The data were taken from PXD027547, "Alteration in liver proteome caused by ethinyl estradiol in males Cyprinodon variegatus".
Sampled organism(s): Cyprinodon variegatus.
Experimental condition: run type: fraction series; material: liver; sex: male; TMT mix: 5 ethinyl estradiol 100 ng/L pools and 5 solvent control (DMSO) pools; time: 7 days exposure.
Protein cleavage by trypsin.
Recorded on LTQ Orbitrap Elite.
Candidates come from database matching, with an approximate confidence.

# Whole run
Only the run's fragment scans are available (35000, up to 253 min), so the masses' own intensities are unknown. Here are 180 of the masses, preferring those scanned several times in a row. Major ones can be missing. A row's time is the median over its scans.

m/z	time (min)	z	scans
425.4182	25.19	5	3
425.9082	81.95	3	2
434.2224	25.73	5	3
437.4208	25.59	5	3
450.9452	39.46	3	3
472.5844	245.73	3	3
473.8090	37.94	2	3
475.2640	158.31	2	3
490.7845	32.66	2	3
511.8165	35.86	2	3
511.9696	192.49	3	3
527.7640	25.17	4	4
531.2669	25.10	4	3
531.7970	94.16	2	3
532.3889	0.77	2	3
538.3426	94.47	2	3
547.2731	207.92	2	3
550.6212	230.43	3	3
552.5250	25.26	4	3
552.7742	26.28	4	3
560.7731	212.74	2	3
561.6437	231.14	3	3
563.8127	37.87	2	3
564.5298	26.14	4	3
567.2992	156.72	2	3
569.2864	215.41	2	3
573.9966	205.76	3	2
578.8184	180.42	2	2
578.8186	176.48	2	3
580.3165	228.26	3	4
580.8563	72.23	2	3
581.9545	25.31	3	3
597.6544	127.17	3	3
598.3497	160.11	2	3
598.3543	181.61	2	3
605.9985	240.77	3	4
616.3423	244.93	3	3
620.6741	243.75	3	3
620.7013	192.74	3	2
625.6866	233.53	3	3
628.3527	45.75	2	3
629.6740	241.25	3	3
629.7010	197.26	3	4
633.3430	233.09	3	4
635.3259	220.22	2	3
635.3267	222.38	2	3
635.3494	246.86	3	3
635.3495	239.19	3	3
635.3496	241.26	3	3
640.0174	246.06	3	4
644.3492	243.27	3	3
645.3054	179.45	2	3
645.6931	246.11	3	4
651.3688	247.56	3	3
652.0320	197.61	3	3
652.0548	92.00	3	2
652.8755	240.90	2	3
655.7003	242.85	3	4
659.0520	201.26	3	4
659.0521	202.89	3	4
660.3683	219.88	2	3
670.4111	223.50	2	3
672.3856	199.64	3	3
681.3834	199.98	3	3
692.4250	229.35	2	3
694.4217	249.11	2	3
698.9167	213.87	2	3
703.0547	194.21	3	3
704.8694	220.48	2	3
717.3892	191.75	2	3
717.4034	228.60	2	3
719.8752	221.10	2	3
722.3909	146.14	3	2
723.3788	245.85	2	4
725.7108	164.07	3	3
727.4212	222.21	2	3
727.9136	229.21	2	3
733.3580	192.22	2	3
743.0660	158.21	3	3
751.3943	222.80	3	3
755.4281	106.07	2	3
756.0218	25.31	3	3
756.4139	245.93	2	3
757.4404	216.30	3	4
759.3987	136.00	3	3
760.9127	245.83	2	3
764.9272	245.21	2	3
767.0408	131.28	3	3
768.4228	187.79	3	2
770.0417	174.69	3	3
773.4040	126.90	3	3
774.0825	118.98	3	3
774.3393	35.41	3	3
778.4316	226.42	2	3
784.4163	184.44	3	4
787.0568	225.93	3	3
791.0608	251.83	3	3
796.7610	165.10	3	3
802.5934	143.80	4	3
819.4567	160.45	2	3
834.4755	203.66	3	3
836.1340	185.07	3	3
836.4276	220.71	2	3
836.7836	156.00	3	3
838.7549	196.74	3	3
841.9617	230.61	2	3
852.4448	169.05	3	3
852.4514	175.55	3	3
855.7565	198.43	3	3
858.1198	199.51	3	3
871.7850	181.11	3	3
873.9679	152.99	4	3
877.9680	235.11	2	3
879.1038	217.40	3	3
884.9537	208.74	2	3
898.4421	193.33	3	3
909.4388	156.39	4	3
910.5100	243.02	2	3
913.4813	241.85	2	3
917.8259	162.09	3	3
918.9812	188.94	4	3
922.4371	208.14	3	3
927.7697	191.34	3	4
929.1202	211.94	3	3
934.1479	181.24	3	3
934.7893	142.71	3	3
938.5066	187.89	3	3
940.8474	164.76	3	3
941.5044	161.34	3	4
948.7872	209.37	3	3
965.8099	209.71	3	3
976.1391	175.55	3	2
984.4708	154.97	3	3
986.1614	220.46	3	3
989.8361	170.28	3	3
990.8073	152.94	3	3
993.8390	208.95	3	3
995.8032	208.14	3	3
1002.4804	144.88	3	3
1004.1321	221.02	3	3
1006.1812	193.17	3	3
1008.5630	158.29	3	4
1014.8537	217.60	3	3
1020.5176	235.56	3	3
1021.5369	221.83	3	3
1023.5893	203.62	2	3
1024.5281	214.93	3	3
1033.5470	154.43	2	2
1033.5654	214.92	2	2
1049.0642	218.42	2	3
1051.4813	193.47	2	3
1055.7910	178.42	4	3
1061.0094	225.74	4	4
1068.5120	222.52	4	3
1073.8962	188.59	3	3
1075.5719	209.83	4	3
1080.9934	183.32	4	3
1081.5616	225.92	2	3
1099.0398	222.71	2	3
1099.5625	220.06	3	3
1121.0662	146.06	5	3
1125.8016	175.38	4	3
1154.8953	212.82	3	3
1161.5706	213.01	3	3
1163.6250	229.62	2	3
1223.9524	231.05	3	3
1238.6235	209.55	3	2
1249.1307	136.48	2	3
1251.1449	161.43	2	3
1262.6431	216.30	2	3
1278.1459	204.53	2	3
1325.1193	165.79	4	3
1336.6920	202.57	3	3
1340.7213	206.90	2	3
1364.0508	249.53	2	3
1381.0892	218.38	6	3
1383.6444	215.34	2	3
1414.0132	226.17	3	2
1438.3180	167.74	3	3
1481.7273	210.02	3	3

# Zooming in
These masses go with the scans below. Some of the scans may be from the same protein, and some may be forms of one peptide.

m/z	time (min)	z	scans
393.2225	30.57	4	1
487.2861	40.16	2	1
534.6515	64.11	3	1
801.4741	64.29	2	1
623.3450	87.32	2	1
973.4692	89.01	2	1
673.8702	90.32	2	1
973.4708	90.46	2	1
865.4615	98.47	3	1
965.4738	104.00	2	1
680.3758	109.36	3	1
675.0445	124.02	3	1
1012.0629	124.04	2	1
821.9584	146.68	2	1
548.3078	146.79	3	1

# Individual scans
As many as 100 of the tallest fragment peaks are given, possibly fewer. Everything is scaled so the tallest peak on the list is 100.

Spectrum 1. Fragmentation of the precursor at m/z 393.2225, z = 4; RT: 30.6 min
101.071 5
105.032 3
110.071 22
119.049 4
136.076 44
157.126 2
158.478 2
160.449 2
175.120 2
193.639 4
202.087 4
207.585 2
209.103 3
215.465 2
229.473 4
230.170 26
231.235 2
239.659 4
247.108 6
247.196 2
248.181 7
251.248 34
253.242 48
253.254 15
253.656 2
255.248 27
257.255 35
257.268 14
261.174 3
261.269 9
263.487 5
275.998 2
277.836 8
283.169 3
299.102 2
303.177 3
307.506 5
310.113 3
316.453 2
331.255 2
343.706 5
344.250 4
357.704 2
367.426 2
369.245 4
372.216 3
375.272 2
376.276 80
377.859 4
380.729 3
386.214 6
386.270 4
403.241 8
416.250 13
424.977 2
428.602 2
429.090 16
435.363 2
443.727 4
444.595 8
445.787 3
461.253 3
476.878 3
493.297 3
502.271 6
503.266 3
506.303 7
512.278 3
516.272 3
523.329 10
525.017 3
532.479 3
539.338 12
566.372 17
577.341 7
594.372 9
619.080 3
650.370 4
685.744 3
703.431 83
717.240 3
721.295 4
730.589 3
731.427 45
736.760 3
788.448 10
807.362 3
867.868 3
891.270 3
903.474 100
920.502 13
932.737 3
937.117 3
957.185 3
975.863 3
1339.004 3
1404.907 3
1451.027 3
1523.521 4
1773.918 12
Peptide call: (tmt)-RHAHGDQYK(tmt) [99%]
From: Isocitrate dehydrogenase [NADP] (A0A3Q2C9H4)
Fragment annotation: 101.071 (immonium Q), 110.071 (immonium H), 136.076 (immonium Y), 193.639 (b1(2+)), 209.103 (int HA), 230.170 (cleaved tag), 253.656 (b2-NH3(2+)), 263.487 (b5(3+)), 310.113 (int HGD), 357.704 (b4-NH3(2+)), 376.276 (y1), 386.214 (b5-NH3(2+)), 386.270 (b1), 443.727 (b6-NH3(2+)), 506.303 (b2-NH3), 516.272 (b7(2+)), 523.329 (b2), 539.338 (y2), 566.372 (a3), 577.341 (b3-NH3), 594.372 (b3), 650.370 (y3-NH3), 703.431 (a4), 731.427 (b4), 788.448 (b5), 903.474 (b6)

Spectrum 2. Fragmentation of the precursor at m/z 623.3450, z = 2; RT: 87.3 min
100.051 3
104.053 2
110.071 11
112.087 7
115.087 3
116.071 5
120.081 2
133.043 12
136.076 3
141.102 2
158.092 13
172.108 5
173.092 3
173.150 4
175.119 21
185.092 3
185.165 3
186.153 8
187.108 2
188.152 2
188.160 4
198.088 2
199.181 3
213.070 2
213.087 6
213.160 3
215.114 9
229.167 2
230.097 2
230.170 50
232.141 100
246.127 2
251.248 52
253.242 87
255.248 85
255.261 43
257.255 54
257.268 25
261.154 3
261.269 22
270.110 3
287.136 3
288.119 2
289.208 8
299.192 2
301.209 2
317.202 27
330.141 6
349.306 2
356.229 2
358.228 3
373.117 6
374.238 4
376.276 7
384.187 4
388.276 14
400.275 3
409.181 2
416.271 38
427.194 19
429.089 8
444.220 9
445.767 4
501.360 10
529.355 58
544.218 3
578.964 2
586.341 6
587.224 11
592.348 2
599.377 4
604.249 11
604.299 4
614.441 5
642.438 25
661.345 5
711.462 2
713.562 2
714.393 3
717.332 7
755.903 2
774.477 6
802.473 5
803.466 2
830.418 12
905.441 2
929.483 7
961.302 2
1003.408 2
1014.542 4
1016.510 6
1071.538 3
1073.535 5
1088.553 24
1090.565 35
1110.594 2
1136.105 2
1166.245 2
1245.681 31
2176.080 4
Peptide call: (tmt)-SVLIC(cam)PDGR [99%]
From: Isocitrate dehydrogenase [NADP] (A0A3Q2C9H4)
Fragment annotation: 112.087 (immonium R-NH3), 133.043 (immonium C(cam)), 158.092 (y1-NH3), 175.119 (y1), 215.114 (y2-NH3), 230.170 (cleaved tag), 232.141 (y2), 270.110 (int PDG), 289.208 (a1), 317.202 (b1), 330.141 (y3-NH3), 373.117 (int C(cam)PD), 388.276 (a2), 416.271 (b2), 427.194 (y4-NH3), 444.220 (y4), 501.360 (a3), 529.355 (b3), 587.224 (y5-NH3), 604.249 (y5), 614.441 (a4), 642.438 (b4), 717.332 (y6), 774.477 (a5), 802.473 (b5), 830.418 (y7), 929.483 (y8), 1014.542 (b7), 1245.681 (parent)

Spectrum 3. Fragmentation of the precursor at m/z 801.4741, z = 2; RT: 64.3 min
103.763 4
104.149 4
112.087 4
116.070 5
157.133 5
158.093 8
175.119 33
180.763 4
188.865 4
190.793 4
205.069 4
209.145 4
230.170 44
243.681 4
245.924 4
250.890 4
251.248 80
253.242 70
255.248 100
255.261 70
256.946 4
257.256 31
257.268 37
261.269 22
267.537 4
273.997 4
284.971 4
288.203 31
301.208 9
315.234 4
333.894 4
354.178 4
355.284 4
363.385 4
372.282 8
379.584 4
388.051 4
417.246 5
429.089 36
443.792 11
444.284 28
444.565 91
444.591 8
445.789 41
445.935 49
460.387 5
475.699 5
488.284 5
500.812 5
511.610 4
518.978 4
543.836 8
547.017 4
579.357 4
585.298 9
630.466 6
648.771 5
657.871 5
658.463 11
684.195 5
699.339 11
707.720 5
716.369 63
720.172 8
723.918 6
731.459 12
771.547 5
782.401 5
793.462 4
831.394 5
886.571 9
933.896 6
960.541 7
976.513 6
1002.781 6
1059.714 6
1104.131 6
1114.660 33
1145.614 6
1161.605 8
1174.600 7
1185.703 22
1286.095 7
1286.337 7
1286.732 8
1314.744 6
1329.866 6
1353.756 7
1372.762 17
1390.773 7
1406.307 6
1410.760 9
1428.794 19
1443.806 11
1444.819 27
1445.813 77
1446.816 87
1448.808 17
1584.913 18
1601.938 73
Peptide call: (tmt)-AK(tmt)LDNNAELR [99%]
From: Isocitrate dehydrogenase [NADP] (A0A3Q2C9H4)
Fragment annotation: 112.087 (immonium R-NH3), 158.093 (y1-NH3), 175.119 (y1), 230.170 (cleaved tag), 288.203 (y2), 301.208 (b1), 417.246 (y3), 488.284 (y4), 500.812 (b5(2+)), 585.298 (y5-NH3), 630.466 (a2), 657.871 (b8(2+)), 658.463 (b2), 699.339 (y6-NH3), 716.369 (y6), 771.547 (b3), 831.394 (y7), 886.571 (b4), 1114.660 (b6), 1185.703 (b7), 1314.744 (b8), 1601.938 (parent)

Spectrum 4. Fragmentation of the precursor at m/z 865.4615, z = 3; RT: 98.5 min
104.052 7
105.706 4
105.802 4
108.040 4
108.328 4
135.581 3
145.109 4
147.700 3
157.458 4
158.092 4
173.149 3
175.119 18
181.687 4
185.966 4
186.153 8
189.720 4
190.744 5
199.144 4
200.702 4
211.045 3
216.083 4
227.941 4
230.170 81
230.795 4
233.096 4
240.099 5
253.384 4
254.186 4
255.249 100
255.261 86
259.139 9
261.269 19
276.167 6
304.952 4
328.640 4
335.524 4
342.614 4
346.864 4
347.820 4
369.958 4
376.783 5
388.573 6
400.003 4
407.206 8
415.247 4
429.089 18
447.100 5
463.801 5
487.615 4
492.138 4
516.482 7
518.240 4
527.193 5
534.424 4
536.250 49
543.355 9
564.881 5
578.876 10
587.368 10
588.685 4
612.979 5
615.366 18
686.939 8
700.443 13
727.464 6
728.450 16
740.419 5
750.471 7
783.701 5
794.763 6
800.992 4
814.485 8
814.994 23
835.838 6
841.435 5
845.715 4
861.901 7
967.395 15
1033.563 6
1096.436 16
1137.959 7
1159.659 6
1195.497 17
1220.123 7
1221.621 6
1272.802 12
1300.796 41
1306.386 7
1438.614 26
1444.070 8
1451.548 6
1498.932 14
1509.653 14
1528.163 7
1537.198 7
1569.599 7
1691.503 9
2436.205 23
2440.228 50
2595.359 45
Peptide call: (ac)-SQK(tmt)IK(tmt)AGSVVEMQGDEMTR [99%]
From: Isocitrate dehydrogenase [NADP] (A0A3Q2C9H4)
Fragment annotation: 104.052 (immonium M), 158.092 (y1-NH3), 175.119 (y1), 230.170 (cleaved tag), 240.099 (b2-H2O), 259.139 (y2-NH3), 276.167 (y2), 407.206 (y3), 518.240 (y4-H2O), 536.250 (y4), 543.355 (b5(2+)), 578.876 (b6(2+)), 587.368 (a3), 615.366 (b3), 700.443 (b9(2+)), 728.450 (b4), 814.485 (b11(2+)), 967.395 (y8), 1096.436 (y9), 1195.497 (y10), 1272.802 (a8), 1300.796 (b8), 1438.614 (y13), 1498.932 (b10), 1509.653 (y14)

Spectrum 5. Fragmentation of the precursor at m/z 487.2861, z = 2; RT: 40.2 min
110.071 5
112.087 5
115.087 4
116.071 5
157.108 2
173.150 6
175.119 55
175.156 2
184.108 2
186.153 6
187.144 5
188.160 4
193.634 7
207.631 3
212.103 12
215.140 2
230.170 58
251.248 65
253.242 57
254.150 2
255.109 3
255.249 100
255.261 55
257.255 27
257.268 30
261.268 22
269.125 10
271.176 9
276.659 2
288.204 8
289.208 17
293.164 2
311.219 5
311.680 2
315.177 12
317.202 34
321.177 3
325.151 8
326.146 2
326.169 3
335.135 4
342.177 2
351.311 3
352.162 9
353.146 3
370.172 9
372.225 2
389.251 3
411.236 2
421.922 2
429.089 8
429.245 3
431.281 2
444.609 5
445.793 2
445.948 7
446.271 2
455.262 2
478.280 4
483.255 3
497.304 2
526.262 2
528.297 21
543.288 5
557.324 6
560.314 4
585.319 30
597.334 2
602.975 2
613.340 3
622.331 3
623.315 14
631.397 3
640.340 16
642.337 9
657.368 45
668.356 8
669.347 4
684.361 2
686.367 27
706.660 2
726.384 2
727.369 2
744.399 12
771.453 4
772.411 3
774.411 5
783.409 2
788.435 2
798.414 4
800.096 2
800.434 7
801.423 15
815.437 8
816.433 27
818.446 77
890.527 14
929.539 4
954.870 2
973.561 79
Peptide call: (tmt)-SPNGTIR [98%]
From: Isocitrate dehydrogenase [NADP] (A0A3Q2C9H4)
Fragment annotation: 112.087 (immonium R-NH3), 157.108 (y1-H2O), 175.119 (y1), 230.170 (cleaved tag), 269.125 (int PNG), 271.176 (y2-NH3), 288.204 (y2), 289.208 (a1), 317.202 (b1), 370.172 (int PNGT), 372.225 (y3-NH3), 389.251 (y3), 429.245 (y4-NH3), 446.271 (y4), 478.280 (parent-H2O(2+)), 483.255 (int PNGTI), 528.297 (b3), 543.288 (y5-NH3), 557.324 (a4), 560.314 (y5), 585.319 (b4), 640.340 (y6-NH3), 657.368 (y6), 668.356 (b5-H2O), 669.347 (b5-NH3), 686.367 (b5), 973.561 (parent)

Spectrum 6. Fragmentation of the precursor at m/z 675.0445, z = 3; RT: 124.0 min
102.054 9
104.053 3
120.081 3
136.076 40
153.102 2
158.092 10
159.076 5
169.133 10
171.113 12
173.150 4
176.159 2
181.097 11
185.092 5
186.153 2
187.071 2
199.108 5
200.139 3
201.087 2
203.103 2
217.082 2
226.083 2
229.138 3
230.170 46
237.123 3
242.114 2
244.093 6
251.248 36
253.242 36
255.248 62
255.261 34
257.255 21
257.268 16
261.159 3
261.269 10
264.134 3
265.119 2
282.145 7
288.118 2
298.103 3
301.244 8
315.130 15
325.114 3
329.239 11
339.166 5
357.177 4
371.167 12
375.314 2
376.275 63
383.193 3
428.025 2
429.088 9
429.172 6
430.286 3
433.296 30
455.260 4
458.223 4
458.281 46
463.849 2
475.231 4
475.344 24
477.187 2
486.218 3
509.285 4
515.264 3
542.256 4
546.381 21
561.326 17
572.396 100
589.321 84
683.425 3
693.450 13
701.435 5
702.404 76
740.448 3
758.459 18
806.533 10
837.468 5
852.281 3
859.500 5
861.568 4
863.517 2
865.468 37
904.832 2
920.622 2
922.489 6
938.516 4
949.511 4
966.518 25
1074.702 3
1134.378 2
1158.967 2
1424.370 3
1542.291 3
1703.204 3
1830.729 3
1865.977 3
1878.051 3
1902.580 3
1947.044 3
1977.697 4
Peptide call: (tmt)-VEMIYTPTTGEPVK(tmt) [99%]
From: Isocitrate dehydrogenase [NADP] (A0A3Q2C9H4)
Fragment annotation: 102.054 (immonium E), 104.053 (immonium M), 136.076 (immonium Y), 159.076 (int TG), 171.113 (int TP-CO), 181.097 (int TP-H2O), 185.092 (int TT-H2O), 187.071 (int GE), 199.108 (int TP), 203.103 (int TT), 230.170 (cleaved tag), 237.123 (int YT-CO), 265.119 (int YT), 288.118 (int TGE), 301.244 (a1), 329.239 (b1), 357.177 (int PTTG), 376.275 (y1), 383.193 (int GEPV), 430.286 (a2), 458.281 (b2), 475.344 (y2), 486.218 (int PTTGE), 561.326 (a3), 572.396 (y3), 589.321 (b3), 683.425 (y4-H2O), 701.435 (y4), 702.404 (b4), 740.448 (y5-H2O), 758.459 (y5), 837.468 (a5), 859.500 (y6), 865.468 (b5), 938.516 (a6), 966.518 (b6)

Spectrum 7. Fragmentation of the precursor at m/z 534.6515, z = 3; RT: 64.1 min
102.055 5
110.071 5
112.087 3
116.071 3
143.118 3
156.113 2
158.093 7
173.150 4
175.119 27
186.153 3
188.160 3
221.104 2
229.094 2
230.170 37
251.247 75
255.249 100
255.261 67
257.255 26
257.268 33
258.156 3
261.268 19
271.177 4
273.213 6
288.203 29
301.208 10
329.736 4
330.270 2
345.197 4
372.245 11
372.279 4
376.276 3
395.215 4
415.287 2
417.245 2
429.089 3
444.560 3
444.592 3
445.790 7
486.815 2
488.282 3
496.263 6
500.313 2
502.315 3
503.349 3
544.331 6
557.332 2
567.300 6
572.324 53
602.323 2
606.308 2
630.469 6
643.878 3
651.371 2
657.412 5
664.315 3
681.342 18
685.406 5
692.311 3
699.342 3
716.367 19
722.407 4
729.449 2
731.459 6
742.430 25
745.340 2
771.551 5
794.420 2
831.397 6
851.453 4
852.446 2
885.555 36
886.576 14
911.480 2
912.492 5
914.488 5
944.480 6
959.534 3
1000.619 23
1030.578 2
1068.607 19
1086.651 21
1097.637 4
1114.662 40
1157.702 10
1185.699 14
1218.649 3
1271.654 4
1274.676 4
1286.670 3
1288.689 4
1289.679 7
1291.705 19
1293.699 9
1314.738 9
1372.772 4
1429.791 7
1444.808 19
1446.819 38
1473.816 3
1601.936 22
Same neutral mass as scan 3, in a different charge state and at about the same time. Shared peaks include scan 3's b7, b8, y1, y2, y3, y4, y6 and y7.
Peptide call: (tmt)-AK(tmt)LDNNAELR [99%]
From: Isocitrate dehydrogenase [NADP] (A0A3Q2C9H4)
Fragment annotation: 102.055 (immonium E), 112.087 (immonium R-NH3), 158.093 (y1-NH3), 175.119 (y1), 230.170 (cleaved tag), 271.177 (y2-NH3), 273.213 (a1), 288.203 (y2), 301.208 (b1), 329.736 (b2(2+)), 417.245 (y3), 488.282 (y4), 602.323 (y5), 630.469 (a2), 651.371 (y9(2+)), 699.342 (y6-NH3), 716.367 (y6), 771.551 (b3), 831.397 (y7), 886.576 (b4), 944.480 (y8), 1000.619 (b5), 1097.637 (b6-NH3), 1114.662 (b6), 1157.702 (a7), 1185.699 (b7), 1314.738 (b8), 1601.936 (parent)
Probable co-eluting peptide: (tmt)-AAAEIGINATHM(ox)R [z=3] - 372.245 (b2), 572.324 (b4), 685.406 (b5), 742.430 (b6), 745.340 (y6)

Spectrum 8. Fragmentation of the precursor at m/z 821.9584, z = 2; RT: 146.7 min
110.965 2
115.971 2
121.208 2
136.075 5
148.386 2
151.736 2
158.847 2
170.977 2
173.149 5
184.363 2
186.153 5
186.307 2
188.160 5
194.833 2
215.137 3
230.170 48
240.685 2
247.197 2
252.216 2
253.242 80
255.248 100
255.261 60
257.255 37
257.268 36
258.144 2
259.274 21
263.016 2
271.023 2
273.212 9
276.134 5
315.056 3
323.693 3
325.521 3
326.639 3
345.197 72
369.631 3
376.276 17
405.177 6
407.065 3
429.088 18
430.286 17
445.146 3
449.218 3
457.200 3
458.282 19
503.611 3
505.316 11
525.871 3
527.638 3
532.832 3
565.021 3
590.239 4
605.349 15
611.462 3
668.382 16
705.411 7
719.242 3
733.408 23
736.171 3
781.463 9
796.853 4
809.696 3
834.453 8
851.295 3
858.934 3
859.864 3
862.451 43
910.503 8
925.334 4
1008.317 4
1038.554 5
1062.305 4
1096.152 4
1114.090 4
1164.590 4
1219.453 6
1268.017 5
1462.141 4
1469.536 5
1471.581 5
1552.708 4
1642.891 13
Peptide call: (tmt)-DIFQEIYEK(tmt) [99%]
From: Isocitrate dehydrogenase [NADP] (A0A3Q2C9H4)
Fragment annotation: 136.075 (immonium Y), 230.170 (cleaved tag), 345.197 (b1), 376.276 (y1), 405.177 (int FQE), 430.286 (a2), 458.282 (b2), 505.316 (y2), 605.349 (b3), 668.382 (y3), 705.411 (a4), 733.408 (b4), 781.463 (y4), 834.453 (a5), 862.451 (b5), 910.503 (y5)

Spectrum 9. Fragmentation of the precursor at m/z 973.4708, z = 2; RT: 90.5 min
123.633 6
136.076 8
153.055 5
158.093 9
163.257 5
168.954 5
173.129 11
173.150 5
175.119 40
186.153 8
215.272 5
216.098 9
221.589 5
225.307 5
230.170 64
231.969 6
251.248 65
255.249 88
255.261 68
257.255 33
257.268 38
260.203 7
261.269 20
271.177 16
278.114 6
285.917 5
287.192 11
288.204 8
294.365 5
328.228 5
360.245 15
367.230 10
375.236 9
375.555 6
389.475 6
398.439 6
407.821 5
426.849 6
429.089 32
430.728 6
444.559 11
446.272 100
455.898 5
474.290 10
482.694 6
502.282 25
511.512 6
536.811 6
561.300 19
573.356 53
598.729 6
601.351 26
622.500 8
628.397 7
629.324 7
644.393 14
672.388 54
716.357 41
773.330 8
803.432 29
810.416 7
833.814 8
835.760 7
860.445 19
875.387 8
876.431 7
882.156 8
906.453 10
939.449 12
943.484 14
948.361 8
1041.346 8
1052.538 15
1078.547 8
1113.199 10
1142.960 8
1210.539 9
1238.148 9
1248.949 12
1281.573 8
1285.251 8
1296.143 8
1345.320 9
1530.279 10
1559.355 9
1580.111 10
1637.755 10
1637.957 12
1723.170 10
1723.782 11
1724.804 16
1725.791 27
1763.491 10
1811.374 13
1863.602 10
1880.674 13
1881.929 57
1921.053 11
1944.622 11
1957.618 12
Peptide call: (tmt)-GTGGVAMGM(ox)YNTDASIR [99%]
From: Isocitrate dehydrogenase [NADP] (A0A3Q2C9H4)
Fragment annotation: 136.076 (immonium Y), 158.093 (y1-NH3), 175.119 (y1), 216.098 (int TGG), 230.170 (cleaved tag), 271.177 (y2-NH3), 287.192 (b1), 288.204 (y2), 360.245 (a2), 375.236 (y3), 446.272 (y4), 474.290 (a4), 502.282 (b4), 561.300 (y5), 573.356 (a5), 601.351 (b5), 644.393 (a6), 672.388 (b6), 803.432 (b7), 860.445 (b8), 939.449 (y8), 943.484 (b9-CH4SO)

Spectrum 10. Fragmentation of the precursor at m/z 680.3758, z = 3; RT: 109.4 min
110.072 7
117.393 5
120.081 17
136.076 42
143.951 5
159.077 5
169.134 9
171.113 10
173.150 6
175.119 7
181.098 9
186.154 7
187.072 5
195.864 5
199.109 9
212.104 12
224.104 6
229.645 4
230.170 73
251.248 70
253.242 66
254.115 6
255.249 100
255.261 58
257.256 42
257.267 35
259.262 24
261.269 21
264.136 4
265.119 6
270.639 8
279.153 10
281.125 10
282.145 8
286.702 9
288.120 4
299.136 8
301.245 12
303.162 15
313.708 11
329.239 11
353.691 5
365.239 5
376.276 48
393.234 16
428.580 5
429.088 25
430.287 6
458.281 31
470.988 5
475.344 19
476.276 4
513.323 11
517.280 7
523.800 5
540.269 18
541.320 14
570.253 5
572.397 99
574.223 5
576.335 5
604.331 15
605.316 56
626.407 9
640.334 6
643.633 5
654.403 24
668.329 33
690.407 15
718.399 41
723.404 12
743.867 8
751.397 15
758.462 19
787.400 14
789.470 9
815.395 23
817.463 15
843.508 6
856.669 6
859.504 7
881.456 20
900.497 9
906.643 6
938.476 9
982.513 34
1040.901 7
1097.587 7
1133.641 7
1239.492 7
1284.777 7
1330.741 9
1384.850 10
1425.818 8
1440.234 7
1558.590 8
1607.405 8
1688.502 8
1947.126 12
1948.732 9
Against scan 6, the neutral mass is about 15.99 Da heavier. Shared peaks include scan 6's b1, b2, y1, y2, y3, y5 and y6. Moved by the same mass: that scan's b3 to 605.316, b4 to 718.399, b5 to 881.456, b6 to 982.513.
Peptide call: (tmt)-VEM(ox)IYTPTTGEPVK(tmt) [99%]
From: Isocitrate dehydrogenase [NADP] (A0A3Q2C9H4)
Fragment annotation: 136.076 (immonium Y), 230.170 (cleaved tag), 286.702 (y3(2+)), 288.120 (int TGE), 301.245 (a1), 329.239 (b1), 376.276 (y1), 430.287 (a2), 458.281 (b2), 475.344 (y2), 541.320 (b3-CH4SO), 572.397 (y3), 605.316 (b3), 654.403 (b4-CH4SO), 690.407 (a4), 718.399 (b4), 758.462 (y5), 817.463 (b5-CH4SO), 859.504 (y6), 881.456 (b5), 982.513 (b6)

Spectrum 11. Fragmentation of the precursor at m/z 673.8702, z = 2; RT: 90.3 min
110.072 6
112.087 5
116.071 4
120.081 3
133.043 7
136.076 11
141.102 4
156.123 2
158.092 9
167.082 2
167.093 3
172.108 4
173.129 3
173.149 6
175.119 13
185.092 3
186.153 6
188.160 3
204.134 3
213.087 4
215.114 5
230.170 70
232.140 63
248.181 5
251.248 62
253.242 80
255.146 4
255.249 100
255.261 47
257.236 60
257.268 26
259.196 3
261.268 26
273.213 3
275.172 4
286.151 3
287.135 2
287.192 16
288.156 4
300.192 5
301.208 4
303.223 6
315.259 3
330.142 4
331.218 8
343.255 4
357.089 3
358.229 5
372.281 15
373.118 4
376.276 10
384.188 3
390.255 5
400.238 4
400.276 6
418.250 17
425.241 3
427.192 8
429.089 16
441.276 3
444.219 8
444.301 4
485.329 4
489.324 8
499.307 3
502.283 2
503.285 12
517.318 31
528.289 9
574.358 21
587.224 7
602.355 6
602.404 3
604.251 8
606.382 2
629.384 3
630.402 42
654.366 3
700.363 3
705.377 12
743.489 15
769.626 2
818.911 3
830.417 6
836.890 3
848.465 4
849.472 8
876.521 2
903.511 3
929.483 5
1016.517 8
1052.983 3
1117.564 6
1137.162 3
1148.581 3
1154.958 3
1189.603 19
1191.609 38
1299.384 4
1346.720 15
Compared with scan 2, this peptide measures about 101.05 Da heavier. The peaks in common include scan 2's y1, y2, y4, y5, y7 and y8. Shifted by that mass: that scan's b1 to 418.250 (b2 here), b2 to 517.318 (b3 here), b3 to 630.402 (b4 here), b4 to 743.489 (b5 here), b5 to 903.511 (b6 here).
Peptide call: (tmt)-TSVLIC(cam)PDGR [99%]
From: Isocitrate dehydrogenase [NADP] (A0A3Q2C9H4)
Fragment annotation: 112.087 (immonium R-NH3), 133.043 (immonium C(cam)), 158.092 (y1-NH3), 175.119 (y1), 215.114 (y2-NH3), 230.170 (cleaved tag), 232.140 (y2), 300.192 (int SVL), 303.223 (a1), 330.142 (y3-NH3), 331.218 (b1), 373.118 (int C(cam)PD), 390.255 (a2), 400.238 (b2-H2O), 418.250 (b2), 427.192 (y4-NH3), 444.219 (y4), 489.324 (a3), 499.307 (b3-H2O), 517.318 (b3), 587.224 (y5-NH3), 602.404 (a4), 604.251 (y5), 630.402 (b4), 743.489 (b5), 830.417 (y7), 903.511 (b6), 929.483 (y8), 1016.517 (y9)

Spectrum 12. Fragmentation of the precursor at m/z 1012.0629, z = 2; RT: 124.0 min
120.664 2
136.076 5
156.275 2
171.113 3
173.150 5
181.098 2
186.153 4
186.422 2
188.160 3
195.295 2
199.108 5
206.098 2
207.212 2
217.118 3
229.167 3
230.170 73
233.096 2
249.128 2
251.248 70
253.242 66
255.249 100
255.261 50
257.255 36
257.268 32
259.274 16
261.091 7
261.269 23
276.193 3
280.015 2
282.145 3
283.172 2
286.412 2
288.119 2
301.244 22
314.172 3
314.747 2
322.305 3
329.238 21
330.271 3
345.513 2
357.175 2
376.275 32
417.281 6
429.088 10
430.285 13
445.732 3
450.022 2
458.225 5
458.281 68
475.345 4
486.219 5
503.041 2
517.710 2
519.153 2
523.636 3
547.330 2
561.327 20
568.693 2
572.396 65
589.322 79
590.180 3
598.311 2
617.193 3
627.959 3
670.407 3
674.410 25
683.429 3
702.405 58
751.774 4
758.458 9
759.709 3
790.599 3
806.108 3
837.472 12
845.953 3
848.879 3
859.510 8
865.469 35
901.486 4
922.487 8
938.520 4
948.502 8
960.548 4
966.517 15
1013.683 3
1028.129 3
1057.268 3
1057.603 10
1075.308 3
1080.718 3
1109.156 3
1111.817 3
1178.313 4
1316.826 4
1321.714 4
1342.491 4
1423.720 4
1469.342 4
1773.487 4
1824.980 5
The same neutral mass as scan 6, in a different charge state and at about the same time. Recurring here: scan 6's b4, b5, b6, y1, y2, y3, y5 and y6.
Peptide call: (tmt)-VEMIYTPTTGEPVK(tmt) [99%]
From: Isocitrate dehydrogenase [NADP] (A0A3Q2C9H4)
Fragment annotation: 136.076 (immonium Y), 230.170 (cleaved tag), 288.119 (int TGE), 301.244 (a1), 329.238 (b1), 357.175 (int PTTG), 376.275 (y1), 430.285 (a2), 458.281 (b2), 475.345 (y2), 486.219 (int PTTGE), 561.327 (a3), 572.396 (y3), 589.322 (b3), 674.410 (a4), 683.429 (y4-H2O), 702.405 (b4), 758.458 (y5), 837.472 (a5), 859.510 (y6), 865.469 (b5), 938.520 (a6), 948.502 (b6-H2O), 960.548 (y7), 966.517 (b6), 1057.603 (y8), 1321.714 (y10)

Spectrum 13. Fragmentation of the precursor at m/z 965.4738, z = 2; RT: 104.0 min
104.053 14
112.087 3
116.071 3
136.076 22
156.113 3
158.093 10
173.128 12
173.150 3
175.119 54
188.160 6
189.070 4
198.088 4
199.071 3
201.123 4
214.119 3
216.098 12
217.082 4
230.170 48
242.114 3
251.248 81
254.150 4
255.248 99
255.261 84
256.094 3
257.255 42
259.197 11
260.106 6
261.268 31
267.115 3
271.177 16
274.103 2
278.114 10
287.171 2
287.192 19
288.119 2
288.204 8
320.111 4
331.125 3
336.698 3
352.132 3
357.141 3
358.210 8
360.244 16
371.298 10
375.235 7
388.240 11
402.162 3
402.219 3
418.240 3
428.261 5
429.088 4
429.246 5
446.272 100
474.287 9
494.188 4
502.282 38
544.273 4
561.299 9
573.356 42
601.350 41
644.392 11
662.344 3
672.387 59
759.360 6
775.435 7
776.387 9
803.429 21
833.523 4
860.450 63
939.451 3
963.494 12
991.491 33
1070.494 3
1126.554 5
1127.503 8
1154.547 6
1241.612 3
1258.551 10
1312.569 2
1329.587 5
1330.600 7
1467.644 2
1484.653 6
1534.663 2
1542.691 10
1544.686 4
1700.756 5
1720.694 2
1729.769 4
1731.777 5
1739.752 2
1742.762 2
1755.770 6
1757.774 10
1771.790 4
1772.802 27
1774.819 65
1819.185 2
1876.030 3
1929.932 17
Compared with scan 9, the neutral mass is about 15.99 Da lighter. Recurring here: scan 9's b7, b8, y1, y2, y3, y4, y5 and y8.
Peptide call: (tmt)-GTGGVAMGMYNTDASIR [99%]
From: Isocitrate dehydrogenase [NADP] (A0A3Q2C9H4)
Fragment annotation: 104.053 (immonium M), 112.087 (immonium R-NH3), 136.076 (immonium Y), 158.093 (y1-NH3), 173.128 (int SI-CO), 175.119 (y1), 189.070 (int MG), 198.088 (int NT-H2O), 199.071 (int TD-H2O), 201.123 (int SI), 214.119 (int GGV), 216.098 (int NT), 217.082 (int TD), 230.170 (cleaved tag), 256.094 (int DAS-H2O), 259.197 (a1), 260.106 (int AMG), 271.177 (y2-NH3), 274.103 (int DAS), 278.114 (int YN), 287.192 (b1), 288.119 (int TDA), 288.204 (y2), 320.111 (int MGM), 331.125 (int NTD), 352.132 (int GMY), 358.210 (y3-NH3), 360.244 (a2), 375.235 (y3), 388.240 (b2), 402.162 (int NTDA), 428.261 (y4-H2O), 429.246 (y4-NH3), 446.272 (y4), 474.287 (a4), 494.188 (int YNTD), 502.282 (b4), 544.273 (y5-NH3), 561.299 (y5), 573.356 (a5), 601.350 (b5), 644.392 (a6), 662.344 (y6), 672.387 (b6), 759.360 (y7-NH3), 775.435 (a7), 776.387 (y7), 803.429 (b7), 860.450 (b8), 939.451 (y8), 963.494 (a9), 991.491 (b9), 1070.494 (y9), 1126.554 (a10), 1154.547 (b10), 1258.551 (y11), 1312.569 (y12-NH3), 1329.587 (y12), 1330.600 (y12 iso1), 1467.644 (b13-NH3), 1542.691 (y15), 1929.932 (parent)

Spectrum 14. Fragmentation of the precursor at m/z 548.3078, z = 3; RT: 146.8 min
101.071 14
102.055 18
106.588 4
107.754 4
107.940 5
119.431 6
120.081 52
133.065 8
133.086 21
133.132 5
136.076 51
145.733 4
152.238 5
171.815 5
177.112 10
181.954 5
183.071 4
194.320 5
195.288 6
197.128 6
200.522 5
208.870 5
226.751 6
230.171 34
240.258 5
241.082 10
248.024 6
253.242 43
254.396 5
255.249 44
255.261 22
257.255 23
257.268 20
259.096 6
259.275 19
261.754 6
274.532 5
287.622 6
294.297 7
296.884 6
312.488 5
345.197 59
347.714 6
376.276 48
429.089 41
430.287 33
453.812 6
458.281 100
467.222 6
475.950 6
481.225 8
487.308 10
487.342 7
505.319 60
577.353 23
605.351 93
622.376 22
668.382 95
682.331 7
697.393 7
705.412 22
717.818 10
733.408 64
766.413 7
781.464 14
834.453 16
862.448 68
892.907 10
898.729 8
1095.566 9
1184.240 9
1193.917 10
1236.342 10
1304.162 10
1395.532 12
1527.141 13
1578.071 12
The same neutral mass as scan 8, in a different charge state and at about the same time. Shared peaks include that scan's b2, b3, b4, b5, y1, y2, y3 and y4.
Peptide call: (tmt)-DIFQEIYEK(tmt) [99%]
From: Isocitrate dehydrogenase [NADP] (A0A3Q2C9H4)
Fragment annotation: 101.071 (immonium Q), 102.055 (immonium E), 120.081 (immonium F), 136.076 (immonium Y), 230.171 (cleaved tag), 345.197 (b1), 376.276 (y1), 430.287 (a2), 458.281 (b2), 487.308 (y2-H2O), 505.319 (y2), 577.353 (a3), 605.351 (b3), 668.382 (y3), 705.412 (a4), 733.408 (b4), 781.464 (y4), 834.453 (a5), 862.448 (b5)

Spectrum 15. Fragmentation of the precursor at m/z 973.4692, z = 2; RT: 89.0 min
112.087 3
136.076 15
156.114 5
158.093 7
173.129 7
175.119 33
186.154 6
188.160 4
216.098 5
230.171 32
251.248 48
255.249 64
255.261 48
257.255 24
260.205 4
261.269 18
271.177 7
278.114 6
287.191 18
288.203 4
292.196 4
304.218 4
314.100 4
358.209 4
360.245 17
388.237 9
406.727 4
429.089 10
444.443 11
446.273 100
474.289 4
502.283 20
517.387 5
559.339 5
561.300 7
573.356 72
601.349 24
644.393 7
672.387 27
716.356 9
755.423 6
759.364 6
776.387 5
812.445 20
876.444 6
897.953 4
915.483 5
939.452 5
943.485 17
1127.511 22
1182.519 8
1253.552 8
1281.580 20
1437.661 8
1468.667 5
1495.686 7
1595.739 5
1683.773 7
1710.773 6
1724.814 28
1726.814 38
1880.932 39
The same precursor as scan 9. A modification may sit on another residue here, which would move the fragments between the two sites. Shared peaks include that scan's b4, b5, b6, y1, y2, y4, y5 and y8.
Peptide call: (tmt)-GTGGVAM(ox)GMYNTDASIR [99%]
From: Isocitrate dehydrogenase [NADP] (A0A3Q2C9H4)
Fragment annotation: 112.087 (immonium R-NH3), 136.076 (immonium Y), 158.093 (y1-NH3), 175.119 (y1), 216.098 (int TGG), 230.171 (cleaved tag), 271.177 (y2-NH3), 287.191 (b1), 288.203 (y2), 358.209 (y3-NH3), 360.245 (a2), 388.237 (b2), 446.273 (y4), 474.289 (a4), 502.283 (b4), 561.300 (y5), 573.356 (a5), 601.349 (b5), 644.393 (a6), 672.387 (b6), 755.423 (b7-CH4SO), 759.364 (y7-NH3), 776.387 (y7), 812.445 (b8-CH4SO), 876.444 (b8), 939.452 (y8), 943.485 (b9-CH4SO), 1127.511 (y10), 1281.580 (y12-CH4SO), 1595.739 (y16-CH4SO)

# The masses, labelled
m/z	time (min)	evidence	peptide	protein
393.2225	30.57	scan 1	(tmt)-RHAHGDQYK(tmt)	Isocitrate dehydrogenase [NADP] (A0A3Q2C9H4)
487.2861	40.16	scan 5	(tmt)-SPNGTIR	Isocitrate dehydrogenase [NADP] (A0A3Q2C9H4)
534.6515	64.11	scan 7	(tmt)-AK(tmt)LDNNAELR	Isocitrate dehydrogenase [NADP] (A0A3Q2C9H4)
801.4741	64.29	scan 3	(tmt)-AK(tmt)LDNNAELR	Isocitrate dehydrogenase [NADP] (A0A3Q2C9H4)
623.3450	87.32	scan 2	(tmt)-SVLIC(cam)PDGR	Isocitrate dehydrogenase [NADP] (A0A3Q2C9H4)
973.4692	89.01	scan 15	(tmt)-GTGGVAM(ox)GMYNTDASIR	Isocitrate dehydrogenase [NADP] (A0A3Q2C9H4)
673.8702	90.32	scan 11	(tmt)-TSVLIC(cam)PDGR	Isocitrate dehydrogenase [NADP] (A0A3Q2C9H4)
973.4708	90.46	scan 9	(tmt)-GTGGVAMGM(ox)YNTDASIR	Isocitrate dehydrogenase [NADP] (A0A3Q2C9H4)
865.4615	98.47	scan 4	(ac)-SQK(tmt)IK(tmt)AGSVVEMQGDEMTR	Isocitrate dehydrogenase [NADP] (A0A3Q2C9H4)
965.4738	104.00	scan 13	(tmt)-GTGGVAMGMYNTDASIR	Isocitrate dehydrogenase [NADP] (A0A3Q2C9H4)
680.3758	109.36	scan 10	(tmt)-VEM(ox)IYTPTTGEPVK(tmt)	Isocitrate dehydrogenase [NADP] (A0A3Q2C9H4)
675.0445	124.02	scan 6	(tmt)-VEMIYTPTTGEPVK(tmt)	Isocitrate dehydrogenase [NADP] (A0A3Q2C9H4)
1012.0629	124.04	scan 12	(tmt)-VEMIYTPTTGEPVK(tmt)	Isocitrate dehydrogenase [NADP] (A0A3Q2C9H4)
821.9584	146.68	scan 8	(tmt)-DIFQEIYEK(tmt)	Isocitrate dehydrogenase [NADP] (A0A3Q2C9H4)
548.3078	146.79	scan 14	(tmt)-DIFQEIYEK(tmt)	Isocitrate dehydrogenase [NADP] (A0A3Q2C9H4)

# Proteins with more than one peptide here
- Scans 1, 2, 3, 4, 5, 6, 7, 8, 9, 10, 11, 12, 13, 14 and 15: 9 peptides of Isocitrate dehydrogenase [NADP] (A0A3Q2C9H4). These scans cover residues 2-20, 94-100, 132-140, 152-165, 173-189, 224-232, 291-300 and 343-352 of its 414 residues.